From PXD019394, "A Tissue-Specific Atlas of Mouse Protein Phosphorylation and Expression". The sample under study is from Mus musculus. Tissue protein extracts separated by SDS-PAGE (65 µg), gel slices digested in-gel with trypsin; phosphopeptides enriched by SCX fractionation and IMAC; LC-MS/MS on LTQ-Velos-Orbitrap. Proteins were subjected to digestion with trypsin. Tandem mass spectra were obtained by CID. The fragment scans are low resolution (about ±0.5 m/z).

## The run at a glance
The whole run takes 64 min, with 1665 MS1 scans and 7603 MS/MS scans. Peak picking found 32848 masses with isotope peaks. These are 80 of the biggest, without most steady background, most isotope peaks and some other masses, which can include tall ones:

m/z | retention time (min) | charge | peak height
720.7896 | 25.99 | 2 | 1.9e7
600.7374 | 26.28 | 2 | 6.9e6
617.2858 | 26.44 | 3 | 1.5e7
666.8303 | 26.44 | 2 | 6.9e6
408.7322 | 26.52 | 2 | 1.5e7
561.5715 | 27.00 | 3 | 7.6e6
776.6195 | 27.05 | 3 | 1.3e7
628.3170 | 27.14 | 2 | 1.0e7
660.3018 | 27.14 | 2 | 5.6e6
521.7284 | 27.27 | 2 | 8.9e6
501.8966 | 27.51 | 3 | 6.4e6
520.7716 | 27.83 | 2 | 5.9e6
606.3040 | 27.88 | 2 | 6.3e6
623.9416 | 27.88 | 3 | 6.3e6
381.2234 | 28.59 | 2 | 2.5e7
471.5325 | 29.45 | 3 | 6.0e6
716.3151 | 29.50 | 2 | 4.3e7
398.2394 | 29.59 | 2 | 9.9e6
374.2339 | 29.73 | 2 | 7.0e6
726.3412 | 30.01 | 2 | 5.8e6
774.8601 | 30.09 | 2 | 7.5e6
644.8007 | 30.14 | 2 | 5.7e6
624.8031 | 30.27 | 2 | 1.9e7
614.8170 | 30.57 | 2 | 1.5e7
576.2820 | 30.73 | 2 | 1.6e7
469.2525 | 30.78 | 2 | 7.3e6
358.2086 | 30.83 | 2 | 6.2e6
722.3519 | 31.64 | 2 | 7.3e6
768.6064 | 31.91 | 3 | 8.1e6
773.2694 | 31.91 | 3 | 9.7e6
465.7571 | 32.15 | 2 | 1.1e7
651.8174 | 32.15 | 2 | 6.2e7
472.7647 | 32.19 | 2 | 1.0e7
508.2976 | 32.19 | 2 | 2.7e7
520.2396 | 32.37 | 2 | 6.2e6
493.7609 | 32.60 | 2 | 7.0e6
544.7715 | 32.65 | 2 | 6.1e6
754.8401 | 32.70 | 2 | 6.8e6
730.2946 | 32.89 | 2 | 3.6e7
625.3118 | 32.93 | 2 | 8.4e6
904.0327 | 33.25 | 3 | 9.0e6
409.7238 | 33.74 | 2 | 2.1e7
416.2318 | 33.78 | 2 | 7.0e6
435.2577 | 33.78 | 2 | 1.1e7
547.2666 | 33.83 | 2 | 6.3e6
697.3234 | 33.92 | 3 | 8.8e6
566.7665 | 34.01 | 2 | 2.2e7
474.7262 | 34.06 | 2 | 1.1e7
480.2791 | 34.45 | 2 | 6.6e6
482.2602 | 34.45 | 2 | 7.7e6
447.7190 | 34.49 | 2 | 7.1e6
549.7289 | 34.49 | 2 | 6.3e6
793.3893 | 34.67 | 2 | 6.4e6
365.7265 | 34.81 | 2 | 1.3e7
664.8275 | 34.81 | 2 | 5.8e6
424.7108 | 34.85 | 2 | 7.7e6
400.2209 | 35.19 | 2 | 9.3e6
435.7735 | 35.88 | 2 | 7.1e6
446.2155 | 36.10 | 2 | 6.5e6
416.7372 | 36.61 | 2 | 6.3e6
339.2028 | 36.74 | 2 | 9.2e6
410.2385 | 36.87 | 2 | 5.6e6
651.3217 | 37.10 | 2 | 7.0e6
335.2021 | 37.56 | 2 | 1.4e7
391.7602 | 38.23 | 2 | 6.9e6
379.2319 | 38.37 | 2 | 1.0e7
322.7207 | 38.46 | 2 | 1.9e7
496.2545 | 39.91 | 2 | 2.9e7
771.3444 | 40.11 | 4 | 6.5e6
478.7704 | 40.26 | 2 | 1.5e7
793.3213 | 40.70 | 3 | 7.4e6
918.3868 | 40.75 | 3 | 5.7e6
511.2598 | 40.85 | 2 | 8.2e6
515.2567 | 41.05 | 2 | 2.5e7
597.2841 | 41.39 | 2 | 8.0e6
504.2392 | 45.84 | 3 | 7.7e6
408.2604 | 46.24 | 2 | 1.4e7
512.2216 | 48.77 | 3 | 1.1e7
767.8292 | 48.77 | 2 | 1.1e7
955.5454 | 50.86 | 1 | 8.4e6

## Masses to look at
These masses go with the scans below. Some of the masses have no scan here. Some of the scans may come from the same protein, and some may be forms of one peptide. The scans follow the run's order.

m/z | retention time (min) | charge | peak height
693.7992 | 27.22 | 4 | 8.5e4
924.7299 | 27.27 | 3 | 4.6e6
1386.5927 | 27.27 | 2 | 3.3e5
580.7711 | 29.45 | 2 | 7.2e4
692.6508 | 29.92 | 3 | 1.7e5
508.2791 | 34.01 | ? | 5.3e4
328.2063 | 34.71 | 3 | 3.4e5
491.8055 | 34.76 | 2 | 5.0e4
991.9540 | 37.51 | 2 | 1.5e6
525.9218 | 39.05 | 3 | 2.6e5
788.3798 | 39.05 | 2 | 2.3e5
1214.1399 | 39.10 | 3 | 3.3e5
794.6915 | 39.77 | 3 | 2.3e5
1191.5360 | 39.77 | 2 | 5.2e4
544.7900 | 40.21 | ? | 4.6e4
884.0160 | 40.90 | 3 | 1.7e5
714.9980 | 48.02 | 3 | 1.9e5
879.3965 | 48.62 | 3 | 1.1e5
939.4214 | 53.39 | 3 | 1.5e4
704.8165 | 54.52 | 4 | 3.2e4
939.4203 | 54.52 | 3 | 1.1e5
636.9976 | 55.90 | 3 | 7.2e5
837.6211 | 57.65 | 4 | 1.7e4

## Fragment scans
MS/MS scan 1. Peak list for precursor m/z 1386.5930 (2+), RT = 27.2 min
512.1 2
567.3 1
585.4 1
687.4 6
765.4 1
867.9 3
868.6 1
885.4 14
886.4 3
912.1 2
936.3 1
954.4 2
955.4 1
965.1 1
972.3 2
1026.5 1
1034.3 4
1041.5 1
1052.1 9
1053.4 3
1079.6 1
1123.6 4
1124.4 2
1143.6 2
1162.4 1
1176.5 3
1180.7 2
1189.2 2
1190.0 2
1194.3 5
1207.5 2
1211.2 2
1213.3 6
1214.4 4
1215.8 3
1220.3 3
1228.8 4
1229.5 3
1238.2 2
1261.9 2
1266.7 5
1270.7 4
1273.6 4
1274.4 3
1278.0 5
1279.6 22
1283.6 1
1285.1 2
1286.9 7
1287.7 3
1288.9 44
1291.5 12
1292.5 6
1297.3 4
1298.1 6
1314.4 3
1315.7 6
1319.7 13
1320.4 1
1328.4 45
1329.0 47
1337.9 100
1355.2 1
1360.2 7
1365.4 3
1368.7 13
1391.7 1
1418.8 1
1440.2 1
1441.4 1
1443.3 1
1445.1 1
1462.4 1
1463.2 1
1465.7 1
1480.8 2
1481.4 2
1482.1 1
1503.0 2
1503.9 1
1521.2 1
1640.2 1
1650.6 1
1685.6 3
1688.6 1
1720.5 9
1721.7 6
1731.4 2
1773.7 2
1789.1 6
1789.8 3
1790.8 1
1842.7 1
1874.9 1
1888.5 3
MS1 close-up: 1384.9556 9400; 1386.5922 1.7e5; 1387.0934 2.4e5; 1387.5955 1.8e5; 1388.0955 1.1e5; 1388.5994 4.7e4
Candidate: AKPAAQSEEETATS[Phospho]PAAS[Phospho]PTPQSAER (confidence 0.85); AKPAAQSEEETATS[Phospho]PAASPT[Phospho]PQSAER (confidence 0.10)
Same sequence; the site is what is uncertain.
Protein: Eukaryotic translation initiation factor 3 subunit B (Eif3b, Q8JZQ9)
Fragment ions (best match): y8 at 885.4, y8 M+1 at 886.4, y9 at 1052.1, y23-H3PO4^2 at 1189.2, y11 at 1194.3, b12 at 1213.3, b12 M+1 at 1214.4, y12-NH3 at 1274.4, y24^2 at 1286.9, y12 at 1291.5, y12 M+1 at 1292.5, b13-NH3 at 1297.3, b13 at 1314.4, parent-H3PO4^2 at 1337.9, y13-H3PO4 at 1360.2, b14 at 1481.4, b17 at 1720.5, b17 M+1 at 1721.7

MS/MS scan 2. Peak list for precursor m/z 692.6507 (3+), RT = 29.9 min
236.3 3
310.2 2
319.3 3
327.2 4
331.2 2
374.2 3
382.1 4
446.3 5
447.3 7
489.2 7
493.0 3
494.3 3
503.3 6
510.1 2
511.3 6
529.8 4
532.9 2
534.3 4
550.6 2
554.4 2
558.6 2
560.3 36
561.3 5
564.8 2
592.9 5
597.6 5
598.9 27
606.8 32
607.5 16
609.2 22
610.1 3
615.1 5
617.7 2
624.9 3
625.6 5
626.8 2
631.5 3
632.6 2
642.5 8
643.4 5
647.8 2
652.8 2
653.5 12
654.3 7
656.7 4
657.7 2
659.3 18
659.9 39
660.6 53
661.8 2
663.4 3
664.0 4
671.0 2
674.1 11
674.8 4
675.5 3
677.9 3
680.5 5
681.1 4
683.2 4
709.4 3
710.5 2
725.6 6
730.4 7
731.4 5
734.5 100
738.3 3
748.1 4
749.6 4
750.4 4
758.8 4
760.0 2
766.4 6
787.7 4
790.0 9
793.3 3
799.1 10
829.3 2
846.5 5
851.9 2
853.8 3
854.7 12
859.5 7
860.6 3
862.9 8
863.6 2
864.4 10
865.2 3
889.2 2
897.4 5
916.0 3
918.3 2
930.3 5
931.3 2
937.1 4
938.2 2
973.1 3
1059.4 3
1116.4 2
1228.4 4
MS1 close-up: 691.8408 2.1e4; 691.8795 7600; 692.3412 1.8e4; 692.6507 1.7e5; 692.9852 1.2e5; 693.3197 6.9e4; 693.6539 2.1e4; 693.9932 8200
Candidate: SPS[Phospho]QEPSAPGKAEAVGEQAR (confidence 0.60); S[Phospho]PSQEPSAPGKAEAVGEQAR (confidence 0.40)
Same sequence; the site is what is uncertain.
Protein: Eukaryotic translation initiation factor 3 subunit B (Eif3b, Q8JZQ9)
Fragment ions (best match): y3 at 374.2, b4-H3PO4 at 382.1, y4 at 503.3, b5-H3PO4 at 511.3, y5 at 560.3, y5 M+1 at 561.3, y12^2 at 606.8, b5 at 609.2, b5 M+1 at 610.1, b13-H3PO4^2 at 624.9, y13^2 at 642.5, y6 at 659.3, parent-H3PO4^3 at 659.9, b13^2 at 674.1, y7 at 730.4, y15^2 at 734.5, b8-H3PO4 at 766.4, y16-H2O^2 at 790.0, b7 at 793.3, y16^2 at 799.1, y17-NH3^2 at 854.7, y8 at 859.5, y8 M+1 at 860.6, y17^2 at 862.9, b8 at 864.4, b18^2 at 916.0

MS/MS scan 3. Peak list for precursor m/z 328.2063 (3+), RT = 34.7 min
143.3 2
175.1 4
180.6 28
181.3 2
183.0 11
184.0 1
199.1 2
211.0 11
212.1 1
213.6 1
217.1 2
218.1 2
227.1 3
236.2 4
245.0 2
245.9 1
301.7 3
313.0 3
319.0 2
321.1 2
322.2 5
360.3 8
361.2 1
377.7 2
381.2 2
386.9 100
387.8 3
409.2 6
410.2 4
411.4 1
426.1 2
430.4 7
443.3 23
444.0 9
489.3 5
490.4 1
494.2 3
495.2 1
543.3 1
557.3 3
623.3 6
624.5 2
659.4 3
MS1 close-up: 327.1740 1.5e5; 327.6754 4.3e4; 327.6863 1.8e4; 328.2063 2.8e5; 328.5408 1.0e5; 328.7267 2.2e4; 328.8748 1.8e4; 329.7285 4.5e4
Candidate: PLLGLEGKR (confidence 0.99)
Protein: ARF GTPase-activating protein GIT1 (Git1, Q68FF6)
Fragment ions: y1 at 175.1, y3^2 at 180.6, b2 at 211.0, y4-H2O^2 at 236.2, y5^2 at 301.7, y3 at 360.3, y3 M+1 at 361.2, y7^2 at 386.9, y8^2 at 443.3, y4 at 489.3, y4 M+1 at 490.4, b5 at 494.2, b5 M+1 at 495.2, b6 at 623.3, b6 M+1 at 624.5, y6 at 659.4

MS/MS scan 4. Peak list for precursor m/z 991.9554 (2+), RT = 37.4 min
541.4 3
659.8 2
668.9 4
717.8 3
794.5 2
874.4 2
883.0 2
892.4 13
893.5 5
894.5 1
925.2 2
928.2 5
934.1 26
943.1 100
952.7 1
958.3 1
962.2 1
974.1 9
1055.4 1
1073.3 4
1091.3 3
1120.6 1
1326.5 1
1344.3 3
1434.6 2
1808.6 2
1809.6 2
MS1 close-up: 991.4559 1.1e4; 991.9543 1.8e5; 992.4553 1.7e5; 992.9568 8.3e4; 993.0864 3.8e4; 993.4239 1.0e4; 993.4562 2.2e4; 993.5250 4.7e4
Candidate: SMGTGDSAGVEVPSS[Phospho]PLRR (confidence 0.65); SMGTGDSAGVEVPS[Phospho]SPLRR (confidence 0.20)
Same sequence; the site is what is uncertain.
Protein: Zinc finger C3HC-type protein 1 (Zc3hc1, Q80YV2)
Fragment ions (best match): y4 at 541.4, y13-H3PO4^2 at 668.9, y13^2 at 717.8, y7-H3PO4 at 794.5, y7-H2O at 874.4, y17^2 at 883.0, y7 at 892.4, parent-H3PO4^2 at 943.1, b11-H2O at 974.1, b12-H2O at 1073.3, b12 at 1091.3, b15-H3PO4 at 1344.3

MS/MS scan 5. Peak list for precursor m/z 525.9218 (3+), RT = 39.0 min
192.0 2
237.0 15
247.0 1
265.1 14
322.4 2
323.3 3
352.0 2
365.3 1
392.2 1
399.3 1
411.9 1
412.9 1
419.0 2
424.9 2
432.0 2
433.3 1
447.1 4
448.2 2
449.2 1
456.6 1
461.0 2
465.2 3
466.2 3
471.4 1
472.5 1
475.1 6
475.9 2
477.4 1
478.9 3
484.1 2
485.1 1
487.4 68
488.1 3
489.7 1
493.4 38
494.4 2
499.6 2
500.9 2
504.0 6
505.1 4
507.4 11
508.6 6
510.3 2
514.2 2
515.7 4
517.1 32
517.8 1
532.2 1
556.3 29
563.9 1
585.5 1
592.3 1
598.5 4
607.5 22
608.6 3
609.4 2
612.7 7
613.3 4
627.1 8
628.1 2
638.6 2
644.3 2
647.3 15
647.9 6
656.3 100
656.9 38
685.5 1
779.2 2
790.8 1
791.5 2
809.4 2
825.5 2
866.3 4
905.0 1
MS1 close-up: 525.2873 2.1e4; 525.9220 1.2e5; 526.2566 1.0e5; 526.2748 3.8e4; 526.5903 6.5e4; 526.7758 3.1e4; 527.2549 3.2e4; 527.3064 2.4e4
Candidate: TYSLGSALRPSTS[Phospho]R (confidence 0.50); TYSLGSALRPST[Phospho]SR (confidence 0.40); TYSLGSALRPS[Phospho]TSR (confidence 0.05)
Same sequence; the site is what is uncertain.
Protein: Vimentin (Vim, P20152)
Fragment ions (best match): a2 at 237.0, b2 at 265.1, b3 at 352.0, b4 at 465.2, y9-H3PO4^2 at 478.9, parent-H3PO4^3 at 493.4, y10-H3PO4^2 at 507.4, y10^2 at 556.3, y12-H3PO4^2 at 607.5, y5 at 627.1, y5 M+1 at 628.1, y12-H2O^2 at 647.3, y12^2 at 656.3

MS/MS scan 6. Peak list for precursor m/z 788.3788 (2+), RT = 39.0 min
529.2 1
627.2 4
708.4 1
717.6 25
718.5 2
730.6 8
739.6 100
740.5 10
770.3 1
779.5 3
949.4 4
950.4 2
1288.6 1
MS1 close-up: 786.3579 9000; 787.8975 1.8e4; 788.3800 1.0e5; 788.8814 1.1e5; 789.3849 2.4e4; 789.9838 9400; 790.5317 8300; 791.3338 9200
Candidate: TYSLGSALRPS[Phospho]TSR (confidence 0.25); TYSLGSALRPSTS[Phospho]R (confidence 0.25); TYSLGSALRPST[Phospho]SR (confidence 0.10); something unlisted (confidence 0.40)
Same sequence; the site is what is uncertain.
Protein: Vimentin (Vim, P20152), if the peptide is right
Fragment ions (best match): y5-H3PO4 at 529.2, y5 at 627.2, parent-H3PO4^2 at 739.6, parent-H2O^2 at 779.5

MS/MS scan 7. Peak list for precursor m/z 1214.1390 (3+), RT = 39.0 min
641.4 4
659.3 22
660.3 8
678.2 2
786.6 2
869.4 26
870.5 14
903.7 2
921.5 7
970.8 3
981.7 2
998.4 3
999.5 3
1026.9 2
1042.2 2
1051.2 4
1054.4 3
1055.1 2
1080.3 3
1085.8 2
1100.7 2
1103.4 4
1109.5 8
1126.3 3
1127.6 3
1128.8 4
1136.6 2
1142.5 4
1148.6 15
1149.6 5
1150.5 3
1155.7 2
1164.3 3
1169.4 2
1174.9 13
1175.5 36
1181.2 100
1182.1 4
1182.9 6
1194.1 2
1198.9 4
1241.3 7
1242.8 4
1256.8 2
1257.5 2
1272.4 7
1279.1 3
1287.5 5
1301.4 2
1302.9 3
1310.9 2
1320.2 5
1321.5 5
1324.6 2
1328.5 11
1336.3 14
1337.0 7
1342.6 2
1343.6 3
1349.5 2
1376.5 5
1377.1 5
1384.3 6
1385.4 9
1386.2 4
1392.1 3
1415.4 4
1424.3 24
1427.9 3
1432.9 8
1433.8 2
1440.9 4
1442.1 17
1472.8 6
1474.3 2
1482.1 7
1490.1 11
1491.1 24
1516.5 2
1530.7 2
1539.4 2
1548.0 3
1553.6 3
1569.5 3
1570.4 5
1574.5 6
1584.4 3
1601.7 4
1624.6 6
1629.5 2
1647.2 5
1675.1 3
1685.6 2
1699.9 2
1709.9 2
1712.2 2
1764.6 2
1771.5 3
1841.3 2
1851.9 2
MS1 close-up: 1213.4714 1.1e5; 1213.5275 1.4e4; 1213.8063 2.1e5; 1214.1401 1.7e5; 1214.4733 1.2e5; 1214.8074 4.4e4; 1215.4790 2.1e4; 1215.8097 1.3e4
Candidate: SQSELDDQHDYDS[Phospho]VAS[Phospho]DEDTDQEPLPSAGATR via the M+2 peak (confidence 0.85); something unlisted (confidence 0.15)
Protein: ARF GTPase-activating protein GIT1 (Git1, Q68FF6)
Fragment ions: y7 at 659.3, y9 at 869.4, y9 M+1 at 870.5, y18-H3PO4^2 at 921.5, y10 at 998.4, y20-H3PO4^2 at 1054.4, y20^2 at 1103.4, y11-NH3 at 1109.5, b19^2 at 1148.6, parent-H3PO4^3 at 1181.2, b11-NH3 at 1301.4, y13-H2O at 1324.6, b23-H3PO4^2 at 1336.3, y13 at 1342.6, b23^2 or b24-H3PO4^2 at 1385.4, y26^2 or b26-H3PO4^2 at 1490.1, b14-H3PO4 at 1601.7, y30^2 at 1712.2

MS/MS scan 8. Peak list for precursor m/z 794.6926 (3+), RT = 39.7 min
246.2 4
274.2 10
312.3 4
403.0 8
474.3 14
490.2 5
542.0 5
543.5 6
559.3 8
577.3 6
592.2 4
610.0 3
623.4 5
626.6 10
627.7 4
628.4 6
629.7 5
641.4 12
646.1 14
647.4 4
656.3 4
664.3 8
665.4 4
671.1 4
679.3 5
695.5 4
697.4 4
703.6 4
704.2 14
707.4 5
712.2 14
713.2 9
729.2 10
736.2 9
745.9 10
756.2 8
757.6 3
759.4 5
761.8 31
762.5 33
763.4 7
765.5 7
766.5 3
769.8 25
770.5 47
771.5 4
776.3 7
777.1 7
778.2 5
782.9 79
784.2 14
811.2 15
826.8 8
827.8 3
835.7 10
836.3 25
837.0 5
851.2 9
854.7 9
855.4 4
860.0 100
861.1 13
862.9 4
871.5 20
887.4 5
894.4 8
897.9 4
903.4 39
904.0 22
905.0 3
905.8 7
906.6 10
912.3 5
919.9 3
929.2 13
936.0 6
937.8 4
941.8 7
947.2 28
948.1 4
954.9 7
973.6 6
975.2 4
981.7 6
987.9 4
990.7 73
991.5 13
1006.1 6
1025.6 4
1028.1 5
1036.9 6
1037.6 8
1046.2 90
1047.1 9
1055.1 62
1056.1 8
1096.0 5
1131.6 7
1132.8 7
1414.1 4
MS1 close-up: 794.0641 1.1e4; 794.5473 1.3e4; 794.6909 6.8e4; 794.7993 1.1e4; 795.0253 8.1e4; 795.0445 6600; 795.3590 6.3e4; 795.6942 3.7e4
Candidate: SWESSSPVDRPELEAAS[Phospho]PTTR (confidence 0.99)
Protein: Zinc finger C3HC-type protein 1 (Zc3hc1, Q80YV2)
Fragment ions: b2 at 274.2, b3 at 403.0, y4 at 474.3, b4 at 490.2, b5-H2O at 559.3, y11^2 at 626.6, y5 at 641.4, b6-H2O at 646.1, b6 at 664.3, b6 M+1 at 665.4, b12^2 at 679.3, y12^2 at 704.2, y6 at 712.2, y6 M+1 at 713.2, b13^2 at 736.2, y14^2 or y15-H3PO4^2 at 811.2, b15^2 at 836.3, y16-H3PO4^2 at 854.7, y15^2 at 860.0, b16^2 at 871.5, y17-H3PO4^2 at 897.9, y16^2 at 903.4, b17-H3PO4^2 at 905.8, y8 at 912.3, y17^2 at 947.2, y18^2 at 990.7, y19-H3PO4^2 at 1006.1, y19-H2O^2 at 1046.2, y19^2 at 1055.1, b10 at 1131.6

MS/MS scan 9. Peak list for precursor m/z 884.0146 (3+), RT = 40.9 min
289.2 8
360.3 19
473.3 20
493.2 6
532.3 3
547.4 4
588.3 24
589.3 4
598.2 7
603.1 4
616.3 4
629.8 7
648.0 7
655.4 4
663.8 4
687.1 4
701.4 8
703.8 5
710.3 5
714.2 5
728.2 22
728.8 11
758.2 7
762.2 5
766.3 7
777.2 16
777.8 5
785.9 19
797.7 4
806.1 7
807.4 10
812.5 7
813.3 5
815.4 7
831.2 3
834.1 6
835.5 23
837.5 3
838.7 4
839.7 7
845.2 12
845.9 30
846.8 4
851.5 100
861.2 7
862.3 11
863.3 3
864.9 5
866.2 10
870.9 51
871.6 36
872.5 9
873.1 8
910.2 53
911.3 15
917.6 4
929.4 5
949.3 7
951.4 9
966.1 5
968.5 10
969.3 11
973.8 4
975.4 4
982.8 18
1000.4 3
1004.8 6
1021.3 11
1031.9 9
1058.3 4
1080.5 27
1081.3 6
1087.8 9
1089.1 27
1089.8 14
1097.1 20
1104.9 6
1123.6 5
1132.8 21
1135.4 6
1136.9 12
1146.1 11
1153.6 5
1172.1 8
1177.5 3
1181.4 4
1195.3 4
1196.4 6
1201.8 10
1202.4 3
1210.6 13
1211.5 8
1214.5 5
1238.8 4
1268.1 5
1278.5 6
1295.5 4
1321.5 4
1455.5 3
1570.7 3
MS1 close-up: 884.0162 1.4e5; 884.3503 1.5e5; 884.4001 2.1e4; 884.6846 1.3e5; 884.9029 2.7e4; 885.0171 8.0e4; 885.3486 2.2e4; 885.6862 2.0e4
Candidate: TEC[Carbamidomethyl]RS[Phospho]PVGLDC[Carbamidomethyl]C[Carbamidomethyl]NC[Carbamidomethyl]C[Carbamidomethyl]LDLANR (confidence 0.99)
Protein: Isoform 3 of TSC22 domain family protein 3 (Tsc22d3, Q9Z2S7-3) (or a close relative)
Fragment ions: y2 at 289.2, y3 at 360.3, y4 at 473.3, b4 at 547.4, y5 at 588.3, y5 M+1 at 589.3, b5-H3PO4 at 616.3, y6 at 701.4, b5 at 714.2, y11^2 at 728.2, b13-H3PO4^2 at 766.3, y12^2 at 785.9, b7-H3PO4 at 812.5, b13^2 at 815.4, parent-H3PO4^3 at 851.5, y14^2 at 870.9, b7 at 910.2, b7 M+1 at 911.3, y16^2 at 969.3, b15^2 at 975.4, b16-H3PO4^2 at 982.8, y8 at 1021.3, b16^2 at 1031.9, b9 at 1080.5, b9 M+1 at 1081.3, b17^2 at 1089.8, b18-H3PO4^2 at 1097.1, b19-H3PO4^2 at 1132.8, y9 at 1135.4, b18-H2O^2 at 1136.9, b18^2 at 1146.1, b10-H2O at 1177.5, b19^2 at 1181.4, y19^2 at 1210.6, y10 at 1295.5, y11 at 1455.5, y12 at 1570.7

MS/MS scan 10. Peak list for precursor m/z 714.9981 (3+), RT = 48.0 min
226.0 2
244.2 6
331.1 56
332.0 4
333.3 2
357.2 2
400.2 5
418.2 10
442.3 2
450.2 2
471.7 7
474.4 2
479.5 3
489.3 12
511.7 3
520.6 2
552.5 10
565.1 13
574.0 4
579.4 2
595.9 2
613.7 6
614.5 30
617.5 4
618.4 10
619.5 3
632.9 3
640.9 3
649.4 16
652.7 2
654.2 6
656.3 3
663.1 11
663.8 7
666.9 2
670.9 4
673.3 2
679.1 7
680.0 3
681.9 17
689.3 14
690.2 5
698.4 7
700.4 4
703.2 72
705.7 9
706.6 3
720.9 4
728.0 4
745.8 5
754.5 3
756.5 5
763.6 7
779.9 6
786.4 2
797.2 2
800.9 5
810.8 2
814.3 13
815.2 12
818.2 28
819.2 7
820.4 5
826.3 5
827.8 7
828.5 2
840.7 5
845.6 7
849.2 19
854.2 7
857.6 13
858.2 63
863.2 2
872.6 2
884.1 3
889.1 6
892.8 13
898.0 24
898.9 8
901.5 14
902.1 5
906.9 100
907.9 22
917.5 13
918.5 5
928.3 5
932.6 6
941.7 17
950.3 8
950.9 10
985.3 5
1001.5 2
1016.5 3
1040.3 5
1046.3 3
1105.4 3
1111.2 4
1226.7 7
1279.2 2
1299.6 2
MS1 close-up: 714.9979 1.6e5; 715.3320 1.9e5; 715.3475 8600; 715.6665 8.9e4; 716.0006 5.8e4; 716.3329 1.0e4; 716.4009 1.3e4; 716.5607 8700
Candidate: SSKAS[Phospho]LGSLEGEVEAEASSPK (confidence 0.30); SS[Phospho]KASLGSLEGEVEAEASSPK (confidence 0.30); S[Phospho]SKASLGSLEGEVEAEASSPK (confidence 0.25); SSKASLGS[Phospho]LEGEVEAEASSPK (confidence 0.10)
Same sequence; the site is what is uncertain.
Protein: AHNAK nucleoprotein (Ahnak, E9Q616)
Fragment ions (best match): y2 at 244.2, y3 at 331.1, y4 at 418.2, b10-H3PO4^2 at 471.7, y5 at 489.3, y11^2 at 552.5, b12-H3PO4^2 at 565.1, b13-H3PO4^2 at 614.5, y6 at 618.4, y6 M+1 at 619.5, b6 at 654.2, b13^2 at 663.1, y13^2 at 673.3, y7 at 689.3, y7 M+1 at 690.2, b8-H3PO4 at 700.4, b14^2 at 728.0, b17-H3PO4^2 at 814.3, y8 at 818.2, y8 M+1 at 819.2, b18-H3PO4^2 at 858.2, b18-H2O^2 at 898.0, b19-H3PO4^2 at 901.5, b18^2 at 906.9, y9 at 917.5, y9 M+1 at 918.5, b19-H2O^2 at 941.7, b10 at 1040.3, b12 at 1226.7

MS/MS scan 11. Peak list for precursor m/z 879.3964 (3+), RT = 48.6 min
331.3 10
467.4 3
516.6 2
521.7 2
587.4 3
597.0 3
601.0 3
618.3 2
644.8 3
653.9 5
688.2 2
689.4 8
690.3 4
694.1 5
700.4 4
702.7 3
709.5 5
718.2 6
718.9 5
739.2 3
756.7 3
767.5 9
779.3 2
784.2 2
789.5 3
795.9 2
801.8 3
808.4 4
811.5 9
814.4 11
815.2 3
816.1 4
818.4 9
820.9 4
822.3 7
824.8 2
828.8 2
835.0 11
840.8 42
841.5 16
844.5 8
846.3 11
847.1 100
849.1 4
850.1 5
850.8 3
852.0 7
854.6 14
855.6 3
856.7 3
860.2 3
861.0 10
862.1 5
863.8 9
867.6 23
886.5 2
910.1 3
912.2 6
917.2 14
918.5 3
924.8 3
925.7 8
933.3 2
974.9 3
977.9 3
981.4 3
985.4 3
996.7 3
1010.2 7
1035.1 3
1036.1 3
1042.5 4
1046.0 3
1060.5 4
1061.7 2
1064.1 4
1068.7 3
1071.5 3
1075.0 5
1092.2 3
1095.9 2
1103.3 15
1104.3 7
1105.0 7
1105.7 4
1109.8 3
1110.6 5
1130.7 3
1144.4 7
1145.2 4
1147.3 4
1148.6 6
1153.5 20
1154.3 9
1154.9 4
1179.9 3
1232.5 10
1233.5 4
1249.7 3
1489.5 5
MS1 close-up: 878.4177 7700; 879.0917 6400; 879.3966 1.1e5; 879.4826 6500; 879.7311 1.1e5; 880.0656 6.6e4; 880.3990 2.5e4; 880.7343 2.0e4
Candidate: GDLKS[Phospho]S[Phospho]KASLGSLEGEVEAEASSPK (confidence 0.40); GDLKSS[Phospho]KAS[Phospho]LGSLEGEVEAEASSPK (confidence 0.15); GDLKSS[Phospho]KASLGS[Phospho]LEGEVEAEASSPK (confidence 0.15); GDLKS[Phospho]SKASLGS[Phospho]LEGEVEAEASSPK (confidence 0.10); something unlisted (confidence 0.20)
Same sequence; the site is what is uncertain.
Protein: AHNAK nucleoprotein (Ahnak, E9Q616), if the peptide is right
Fragment ions (best match): y3 at 331.3, y6 at 618.3, b13-H3PO4^2 at 653.9, y7 at 689.4, y7 M+1 at 690.3, b14^2 at 767.5, b16-H3PO4^2 at 811.5, y8 at 818.4, parent-H3PO4^3 at 847.1, y24-H2O^3 at 854.6, y9 at 917.2, b18-H3PO4^2 at 925.7, b22^2 at 1153.5, y12 or y23^2 at 1232.5, y15 at 1489.5

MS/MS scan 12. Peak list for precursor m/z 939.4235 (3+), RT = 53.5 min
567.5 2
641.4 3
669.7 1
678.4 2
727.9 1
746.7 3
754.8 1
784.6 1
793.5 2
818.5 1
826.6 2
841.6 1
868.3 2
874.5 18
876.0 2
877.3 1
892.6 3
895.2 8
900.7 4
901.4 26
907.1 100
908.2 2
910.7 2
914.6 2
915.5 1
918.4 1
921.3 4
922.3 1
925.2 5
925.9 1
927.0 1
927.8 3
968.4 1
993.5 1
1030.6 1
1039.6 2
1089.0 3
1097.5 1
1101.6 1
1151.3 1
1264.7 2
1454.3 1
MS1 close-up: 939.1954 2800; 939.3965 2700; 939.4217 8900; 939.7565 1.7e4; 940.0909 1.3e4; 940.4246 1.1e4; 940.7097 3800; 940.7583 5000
Candidate: ARS[Phospho]MDS[Phospho]SDLSDGAVTLQEYLELKK (confidence 0.30); ARS[Phospho]MDSSDLS[Phospho]DGAVTLQEYLELKK (confidence 0.25); ARS[Phospho]MDSS[Phospho]DLSDGAVTLQEYLELKK (confidence 0.20); ARSMDSS[Phospho]DLS[Phospho]DGAVTLQEYLELKK (confidence 0.05); something unlisted (confidence 0.20)
Same sequence; the site is what is uncertain.
Protein: ARF GTPase-activating protein GIT1 (Git1, Q68FF6)
Fragment ions (best match): y13^2 at 746.7, y6 at 793.5, b16-H2O^2 at 874.5, b7 at 895.2, parent-H3PO4^3 at 907.1, y19^2 at 1089.0

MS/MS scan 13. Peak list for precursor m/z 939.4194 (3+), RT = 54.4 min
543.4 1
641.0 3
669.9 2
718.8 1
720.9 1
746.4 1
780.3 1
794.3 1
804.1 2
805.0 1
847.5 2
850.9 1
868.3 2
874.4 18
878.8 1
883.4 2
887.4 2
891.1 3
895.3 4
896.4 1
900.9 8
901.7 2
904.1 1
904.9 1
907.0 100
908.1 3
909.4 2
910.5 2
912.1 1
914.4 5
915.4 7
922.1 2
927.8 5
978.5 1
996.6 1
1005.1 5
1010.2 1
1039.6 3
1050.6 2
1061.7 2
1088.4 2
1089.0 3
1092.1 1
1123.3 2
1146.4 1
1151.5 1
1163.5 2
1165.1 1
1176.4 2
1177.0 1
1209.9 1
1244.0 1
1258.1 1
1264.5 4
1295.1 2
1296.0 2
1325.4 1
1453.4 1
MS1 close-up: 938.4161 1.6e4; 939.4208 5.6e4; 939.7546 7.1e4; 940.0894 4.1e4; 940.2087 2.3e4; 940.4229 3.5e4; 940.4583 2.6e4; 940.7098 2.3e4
Candidate: ARS[Phospho]MDS[Phospho]SDLSDGAVTLQEYLELKK (confidence 0.85); ARS[Phospho]MDSS[Phospho]DLSDGAVTLQEYLELKK (confidence 0.15)
Same sequence; the site is what is uncertain.
Protein: ARF GTPase-activating protein GIT1 (Git1, Q68FF6)
Fragment ions (best match): b5 at 641.0, y14^2 at 804.1, b16-H2O^2 at 874.4, parent-H3PO4^3 at 907.0, y18^2 at 1005.1, y19-H3PO4^2 at 1039.6, y19^2 at 1088.4, y10 at 1264.5

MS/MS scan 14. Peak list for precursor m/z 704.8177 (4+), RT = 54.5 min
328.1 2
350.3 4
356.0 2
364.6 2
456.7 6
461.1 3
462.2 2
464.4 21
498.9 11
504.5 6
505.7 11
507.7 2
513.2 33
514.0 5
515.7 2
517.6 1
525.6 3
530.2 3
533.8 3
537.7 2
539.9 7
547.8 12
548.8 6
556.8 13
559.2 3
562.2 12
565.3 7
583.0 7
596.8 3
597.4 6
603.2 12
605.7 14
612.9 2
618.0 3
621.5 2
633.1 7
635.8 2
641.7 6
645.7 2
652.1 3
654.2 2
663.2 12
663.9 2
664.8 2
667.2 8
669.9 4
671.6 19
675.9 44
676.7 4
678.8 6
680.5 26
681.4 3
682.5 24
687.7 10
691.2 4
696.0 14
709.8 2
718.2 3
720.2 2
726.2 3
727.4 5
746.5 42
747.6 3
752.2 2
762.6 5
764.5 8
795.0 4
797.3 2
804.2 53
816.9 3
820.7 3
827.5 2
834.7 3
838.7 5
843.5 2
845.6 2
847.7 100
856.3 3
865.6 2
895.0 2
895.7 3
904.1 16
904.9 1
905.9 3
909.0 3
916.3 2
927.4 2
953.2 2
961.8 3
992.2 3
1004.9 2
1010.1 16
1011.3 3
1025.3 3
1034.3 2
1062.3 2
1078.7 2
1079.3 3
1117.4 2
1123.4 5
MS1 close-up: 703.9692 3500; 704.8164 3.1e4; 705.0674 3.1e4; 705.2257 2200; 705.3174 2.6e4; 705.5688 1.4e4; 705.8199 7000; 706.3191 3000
Candidate: ARS[Phospho]MDS[Phospho]SDLSDGAVTLQEYLELKK (confidence 0.70); ARS[Phospho]MDSS[Phospho]DLSDGAVTLQEYLELKK (confidence 0.20); ARSMDS[Phospho]S[Phospho]DLSDGAVTLQEYLELKK (confidence 0.10)
Same sequence; the site is what is uncertain.
Protein: ARF GTPase-activating protein GIT1 (Git1, Q68FF6)
Fragment ions (best match): b8-H3PO4^2 at 456.7, b8^2 at 505.7, b9-H3PO4^2 at 513.2, b10-H3PO4^2 at 556.8, b9^2 at 562.2, y16^3 at 603.2, b10^2 at 605.7, b11^2 at 663.2, parent-H3PO4^4 at 680.5, y11^2 or b12-H2O^2 at 682.5, y13^2 at 746.5, y14^2 at 804.2, y15^2 at 847.7, y16^2 at 904.1, b8 at 1010.1, b8 M+1 at 1011.3, b9-H3PO4 at 1025.3, b9 at 1123.4

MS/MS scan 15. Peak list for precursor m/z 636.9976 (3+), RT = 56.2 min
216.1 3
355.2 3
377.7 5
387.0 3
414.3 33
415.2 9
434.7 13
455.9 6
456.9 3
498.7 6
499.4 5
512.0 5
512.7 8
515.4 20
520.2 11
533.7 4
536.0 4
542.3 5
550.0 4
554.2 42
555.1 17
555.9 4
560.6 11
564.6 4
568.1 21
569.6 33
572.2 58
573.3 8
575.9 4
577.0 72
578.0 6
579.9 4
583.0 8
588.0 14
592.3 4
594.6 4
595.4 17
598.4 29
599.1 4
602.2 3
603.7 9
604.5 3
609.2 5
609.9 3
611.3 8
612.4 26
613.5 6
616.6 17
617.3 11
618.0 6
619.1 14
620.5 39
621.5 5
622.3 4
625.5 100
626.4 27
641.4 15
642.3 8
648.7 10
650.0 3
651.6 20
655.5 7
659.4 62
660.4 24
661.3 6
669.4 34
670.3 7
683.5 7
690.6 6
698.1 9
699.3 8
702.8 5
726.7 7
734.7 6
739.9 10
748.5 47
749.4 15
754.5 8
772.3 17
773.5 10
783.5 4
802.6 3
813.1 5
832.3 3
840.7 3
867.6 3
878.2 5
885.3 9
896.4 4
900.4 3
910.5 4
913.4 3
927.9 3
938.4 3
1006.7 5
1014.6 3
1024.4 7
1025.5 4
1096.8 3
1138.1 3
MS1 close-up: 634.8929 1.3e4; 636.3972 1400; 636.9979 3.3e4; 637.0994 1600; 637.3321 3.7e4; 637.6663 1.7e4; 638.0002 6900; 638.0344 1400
Candidate: SKS[Phospho]EASLLQLLSGTPAAR (confidence 0.55); SKSEAS[Phospho]LLQLLSGTPAAR (confidence 0.25); S[Phospho]KSEASLLQLLSGTPAAR (confidence 0.15)
Same sequence; the site is what is uncertain.
Protein: Pleckstrin homology domain-containing family G member 5 (Plekhg5, Q66T02)
Fragment ions (best match): b2 at 216.1, a3 at 355.2, y4 at 414.3, y4 M+1 at 415.2, b9^2 at 512.7, y5 at 515.4, b10-H3PO4^2 at 520.2, b10^2 at 569.6, y6 at 572.2, y6 M+1 at 573.3, b11-H3PO4^2 at 577.0, y12^2 or b12-H3PO4^2 at 620.5, b11^2 at 625.5, y7-H2O at 641.4, y7-H2O M+1 at 642.3, y7 at 659.4, y7 M+1 at 660.4, b12^2 at 669.4, b13^2 at 698.1, b14^2 at 748.5, y8 at 772.3, y8 M+1 at 773.5, b8 at 896.4, b9 at 1024.4, b9 M+1 at 1025.5

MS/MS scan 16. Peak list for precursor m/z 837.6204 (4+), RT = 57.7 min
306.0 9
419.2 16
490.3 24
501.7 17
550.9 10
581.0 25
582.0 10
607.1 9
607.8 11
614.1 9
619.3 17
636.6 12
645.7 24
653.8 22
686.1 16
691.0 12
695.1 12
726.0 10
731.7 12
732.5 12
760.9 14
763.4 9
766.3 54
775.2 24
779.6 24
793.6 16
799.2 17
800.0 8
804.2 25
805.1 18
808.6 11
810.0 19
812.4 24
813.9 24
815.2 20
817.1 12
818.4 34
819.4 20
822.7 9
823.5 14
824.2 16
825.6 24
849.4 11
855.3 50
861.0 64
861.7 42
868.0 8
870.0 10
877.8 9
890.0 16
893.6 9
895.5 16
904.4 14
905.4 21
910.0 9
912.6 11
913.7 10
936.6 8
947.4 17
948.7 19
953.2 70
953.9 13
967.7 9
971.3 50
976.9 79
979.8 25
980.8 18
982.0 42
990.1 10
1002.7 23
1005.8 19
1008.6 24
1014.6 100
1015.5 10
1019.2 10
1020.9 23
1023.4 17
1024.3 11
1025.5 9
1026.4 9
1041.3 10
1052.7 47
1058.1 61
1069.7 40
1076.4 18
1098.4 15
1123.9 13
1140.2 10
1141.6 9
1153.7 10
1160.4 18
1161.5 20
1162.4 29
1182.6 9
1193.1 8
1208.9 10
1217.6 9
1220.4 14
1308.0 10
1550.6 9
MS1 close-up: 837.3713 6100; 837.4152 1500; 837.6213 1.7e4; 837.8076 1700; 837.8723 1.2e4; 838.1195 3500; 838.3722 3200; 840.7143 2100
Candidate: SRS[Phospho]PGT[Phospho]PAGEGSGSPPKWQIGEQEFEALMR via the M+1 peak (confidence 0.35); S[Phospho]RS[Phospho]PGTPAGEGSGSPPKWQIGEQEFEALMR via the M+1 peak (confidence 0.25); S[Phospho]RSPGT[Phospho]PAGEGSGSPPKWQIGEQEFEALMR via the M+1 peak (confidence 0.10); SRS[Phospho]PGTPAGEGSGS[Phospho]PPKWQIGEQEFEALMR via the M+1 peak (confidence 0.10); something unlisted (confidence 0.20)
Same sequence; the site is what is uncertain.
Protein: Alpha-adducin (Add1, Q9QYC0), if the peptide is right
Fragment ions (best match): y2 at 306.0, y3 at 419.2, y4 at 490.3, b10-H3PO4^2 at 501.7, b10^2 at 550.9, y5 at 619.3, b14-H3PO4^2 at 645.7, y12^2 at 726.0, y6 at 766.3, b23^3 at 818.4, b24^3 at 861.0, y7 at 895.5, b26^3 or b9-H2O at 953.2, b9 at 971.3, b27^3 at 976.9, b28-H3PO4^3 at 982.0, b28^3 or y17-H2O^2 at 1014.6, y8 or y17^2 at 1023.4, b29^3 at 1058.1, b20^2 at 1069.7, y20^2 at 1123.9, b22^2 at 1162.4

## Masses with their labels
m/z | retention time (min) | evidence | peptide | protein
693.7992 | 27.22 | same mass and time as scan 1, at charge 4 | AKPAAQSEEETATS[Phospho]PAAS[Phospho]PTPQSAER (site uncertain) | Eif3b
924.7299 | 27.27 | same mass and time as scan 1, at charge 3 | AKPAAQSEEETATS[Phospho]PAAS[Phospho]PTPQSAER (site uncertain) | Eif3b
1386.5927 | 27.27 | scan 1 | AKPAAQSEEETATS[Phospho]PAAS[Phospho]PTPQSAER (site uncertain) | Eif3b
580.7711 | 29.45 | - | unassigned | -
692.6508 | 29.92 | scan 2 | SPS[Phospho]QEPSAPGKAEAVGEQAR (site uncertain) | Eif3b
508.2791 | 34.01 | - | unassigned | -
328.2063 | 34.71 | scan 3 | PLLGLEGKR | Git1
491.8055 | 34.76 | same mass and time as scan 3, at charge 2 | PLLGLEGKR | Git1
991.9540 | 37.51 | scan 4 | SMGTGDSAGVEVPSS[Phospho]PLRR (site uncertain) | Zc3hc1
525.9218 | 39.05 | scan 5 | TYSLGSALRPSTS[Phospho]R (site uncertain) | Vim
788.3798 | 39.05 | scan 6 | TYSLGSALRPS[Phospho]TSR (only a guess) | Vim, if the peptide is right
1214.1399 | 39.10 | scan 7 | SQSELDDQHDYDS[Phospho]VAS[Phospho]DEDTDQEPLPSAGATR via the M+2 peak | Git1
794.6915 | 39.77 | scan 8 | SWESSSPVDRPELEAAS[Phospho]PTTR | Zc3hc1
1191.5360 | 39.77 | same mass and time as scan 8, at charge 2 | SWESSSPVDRPELEAAS[Phospho]PTTR | Zc3hc1
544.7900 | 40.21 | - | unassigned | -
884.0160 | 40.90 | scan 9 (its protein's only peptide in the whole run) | TEC[Carbamidomethyl]RS[Phospho]PVGLDC[Carbamidomethyl]C[Carbamidomethyl]NC[Carbamidomethyl]C[Carbamidomethyl]LDLANR | Tsc22d3 (or a close relative) (rests on one peptide)
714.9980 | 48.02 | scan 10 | SSKAS[Phospho]LGSLEGEVEAEASSPK (site uncertain) | Ahnak
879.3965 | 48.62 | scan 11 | GDLKS[Phospho]S[Phospho]KASLGSLEGEVEAEASSPK (only a guess) | Ahnak, if the peptide is right
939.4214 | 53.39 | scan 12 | ARS[Phospho]MDS[Phospho]SDLSDGAVTLQEYLELKK (site uncertain) | Git1
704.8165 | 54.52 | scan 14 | ARS[Phospho]MDS[Phospho]SDLSDGAVTLQEYLELKK (site uncertain) | Git1
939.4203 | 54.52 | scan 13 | ARS[Phospho]MDS[Phospho]SDLSDGAVTLQEYLELKK (site uncertain) | Git1
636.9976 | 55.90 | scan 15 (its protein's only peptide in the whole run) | SKS[Phospho]EASLLQLLSGTPAAR (site uncertain) | Plekhg5 (rests on one peptide)
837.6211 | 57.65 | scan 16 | SRS[Phospho]PGT[Phospho]PAGEGSGSPPKWQIGEQEFEALMR via the M+1 peak (only a guess) | Add1, if the peptide is right

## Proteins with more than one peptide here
- Scans 1 and 2: 2 peptides of Eukaryotic translation initiation factor 3 subunit B (Eif3b, Q8JZQ9). These scans cover residues 62-107 of its 803 residues.
- Scans 3, 7, 12, 13 and 14: 3 peptides of ARF GTPase-activating protein GIT1 (Git1, Q68FF6). These scans cover residues 382-413, 417-440 and 615-623 of its 770 residues.
- Scans 4 and 8: 2 peptides of Zinc finger C3HC-type protein 1 (Zc3hc1, Q80YV2). These scans cover residues 353-373 and 380-398 of its 501 residues.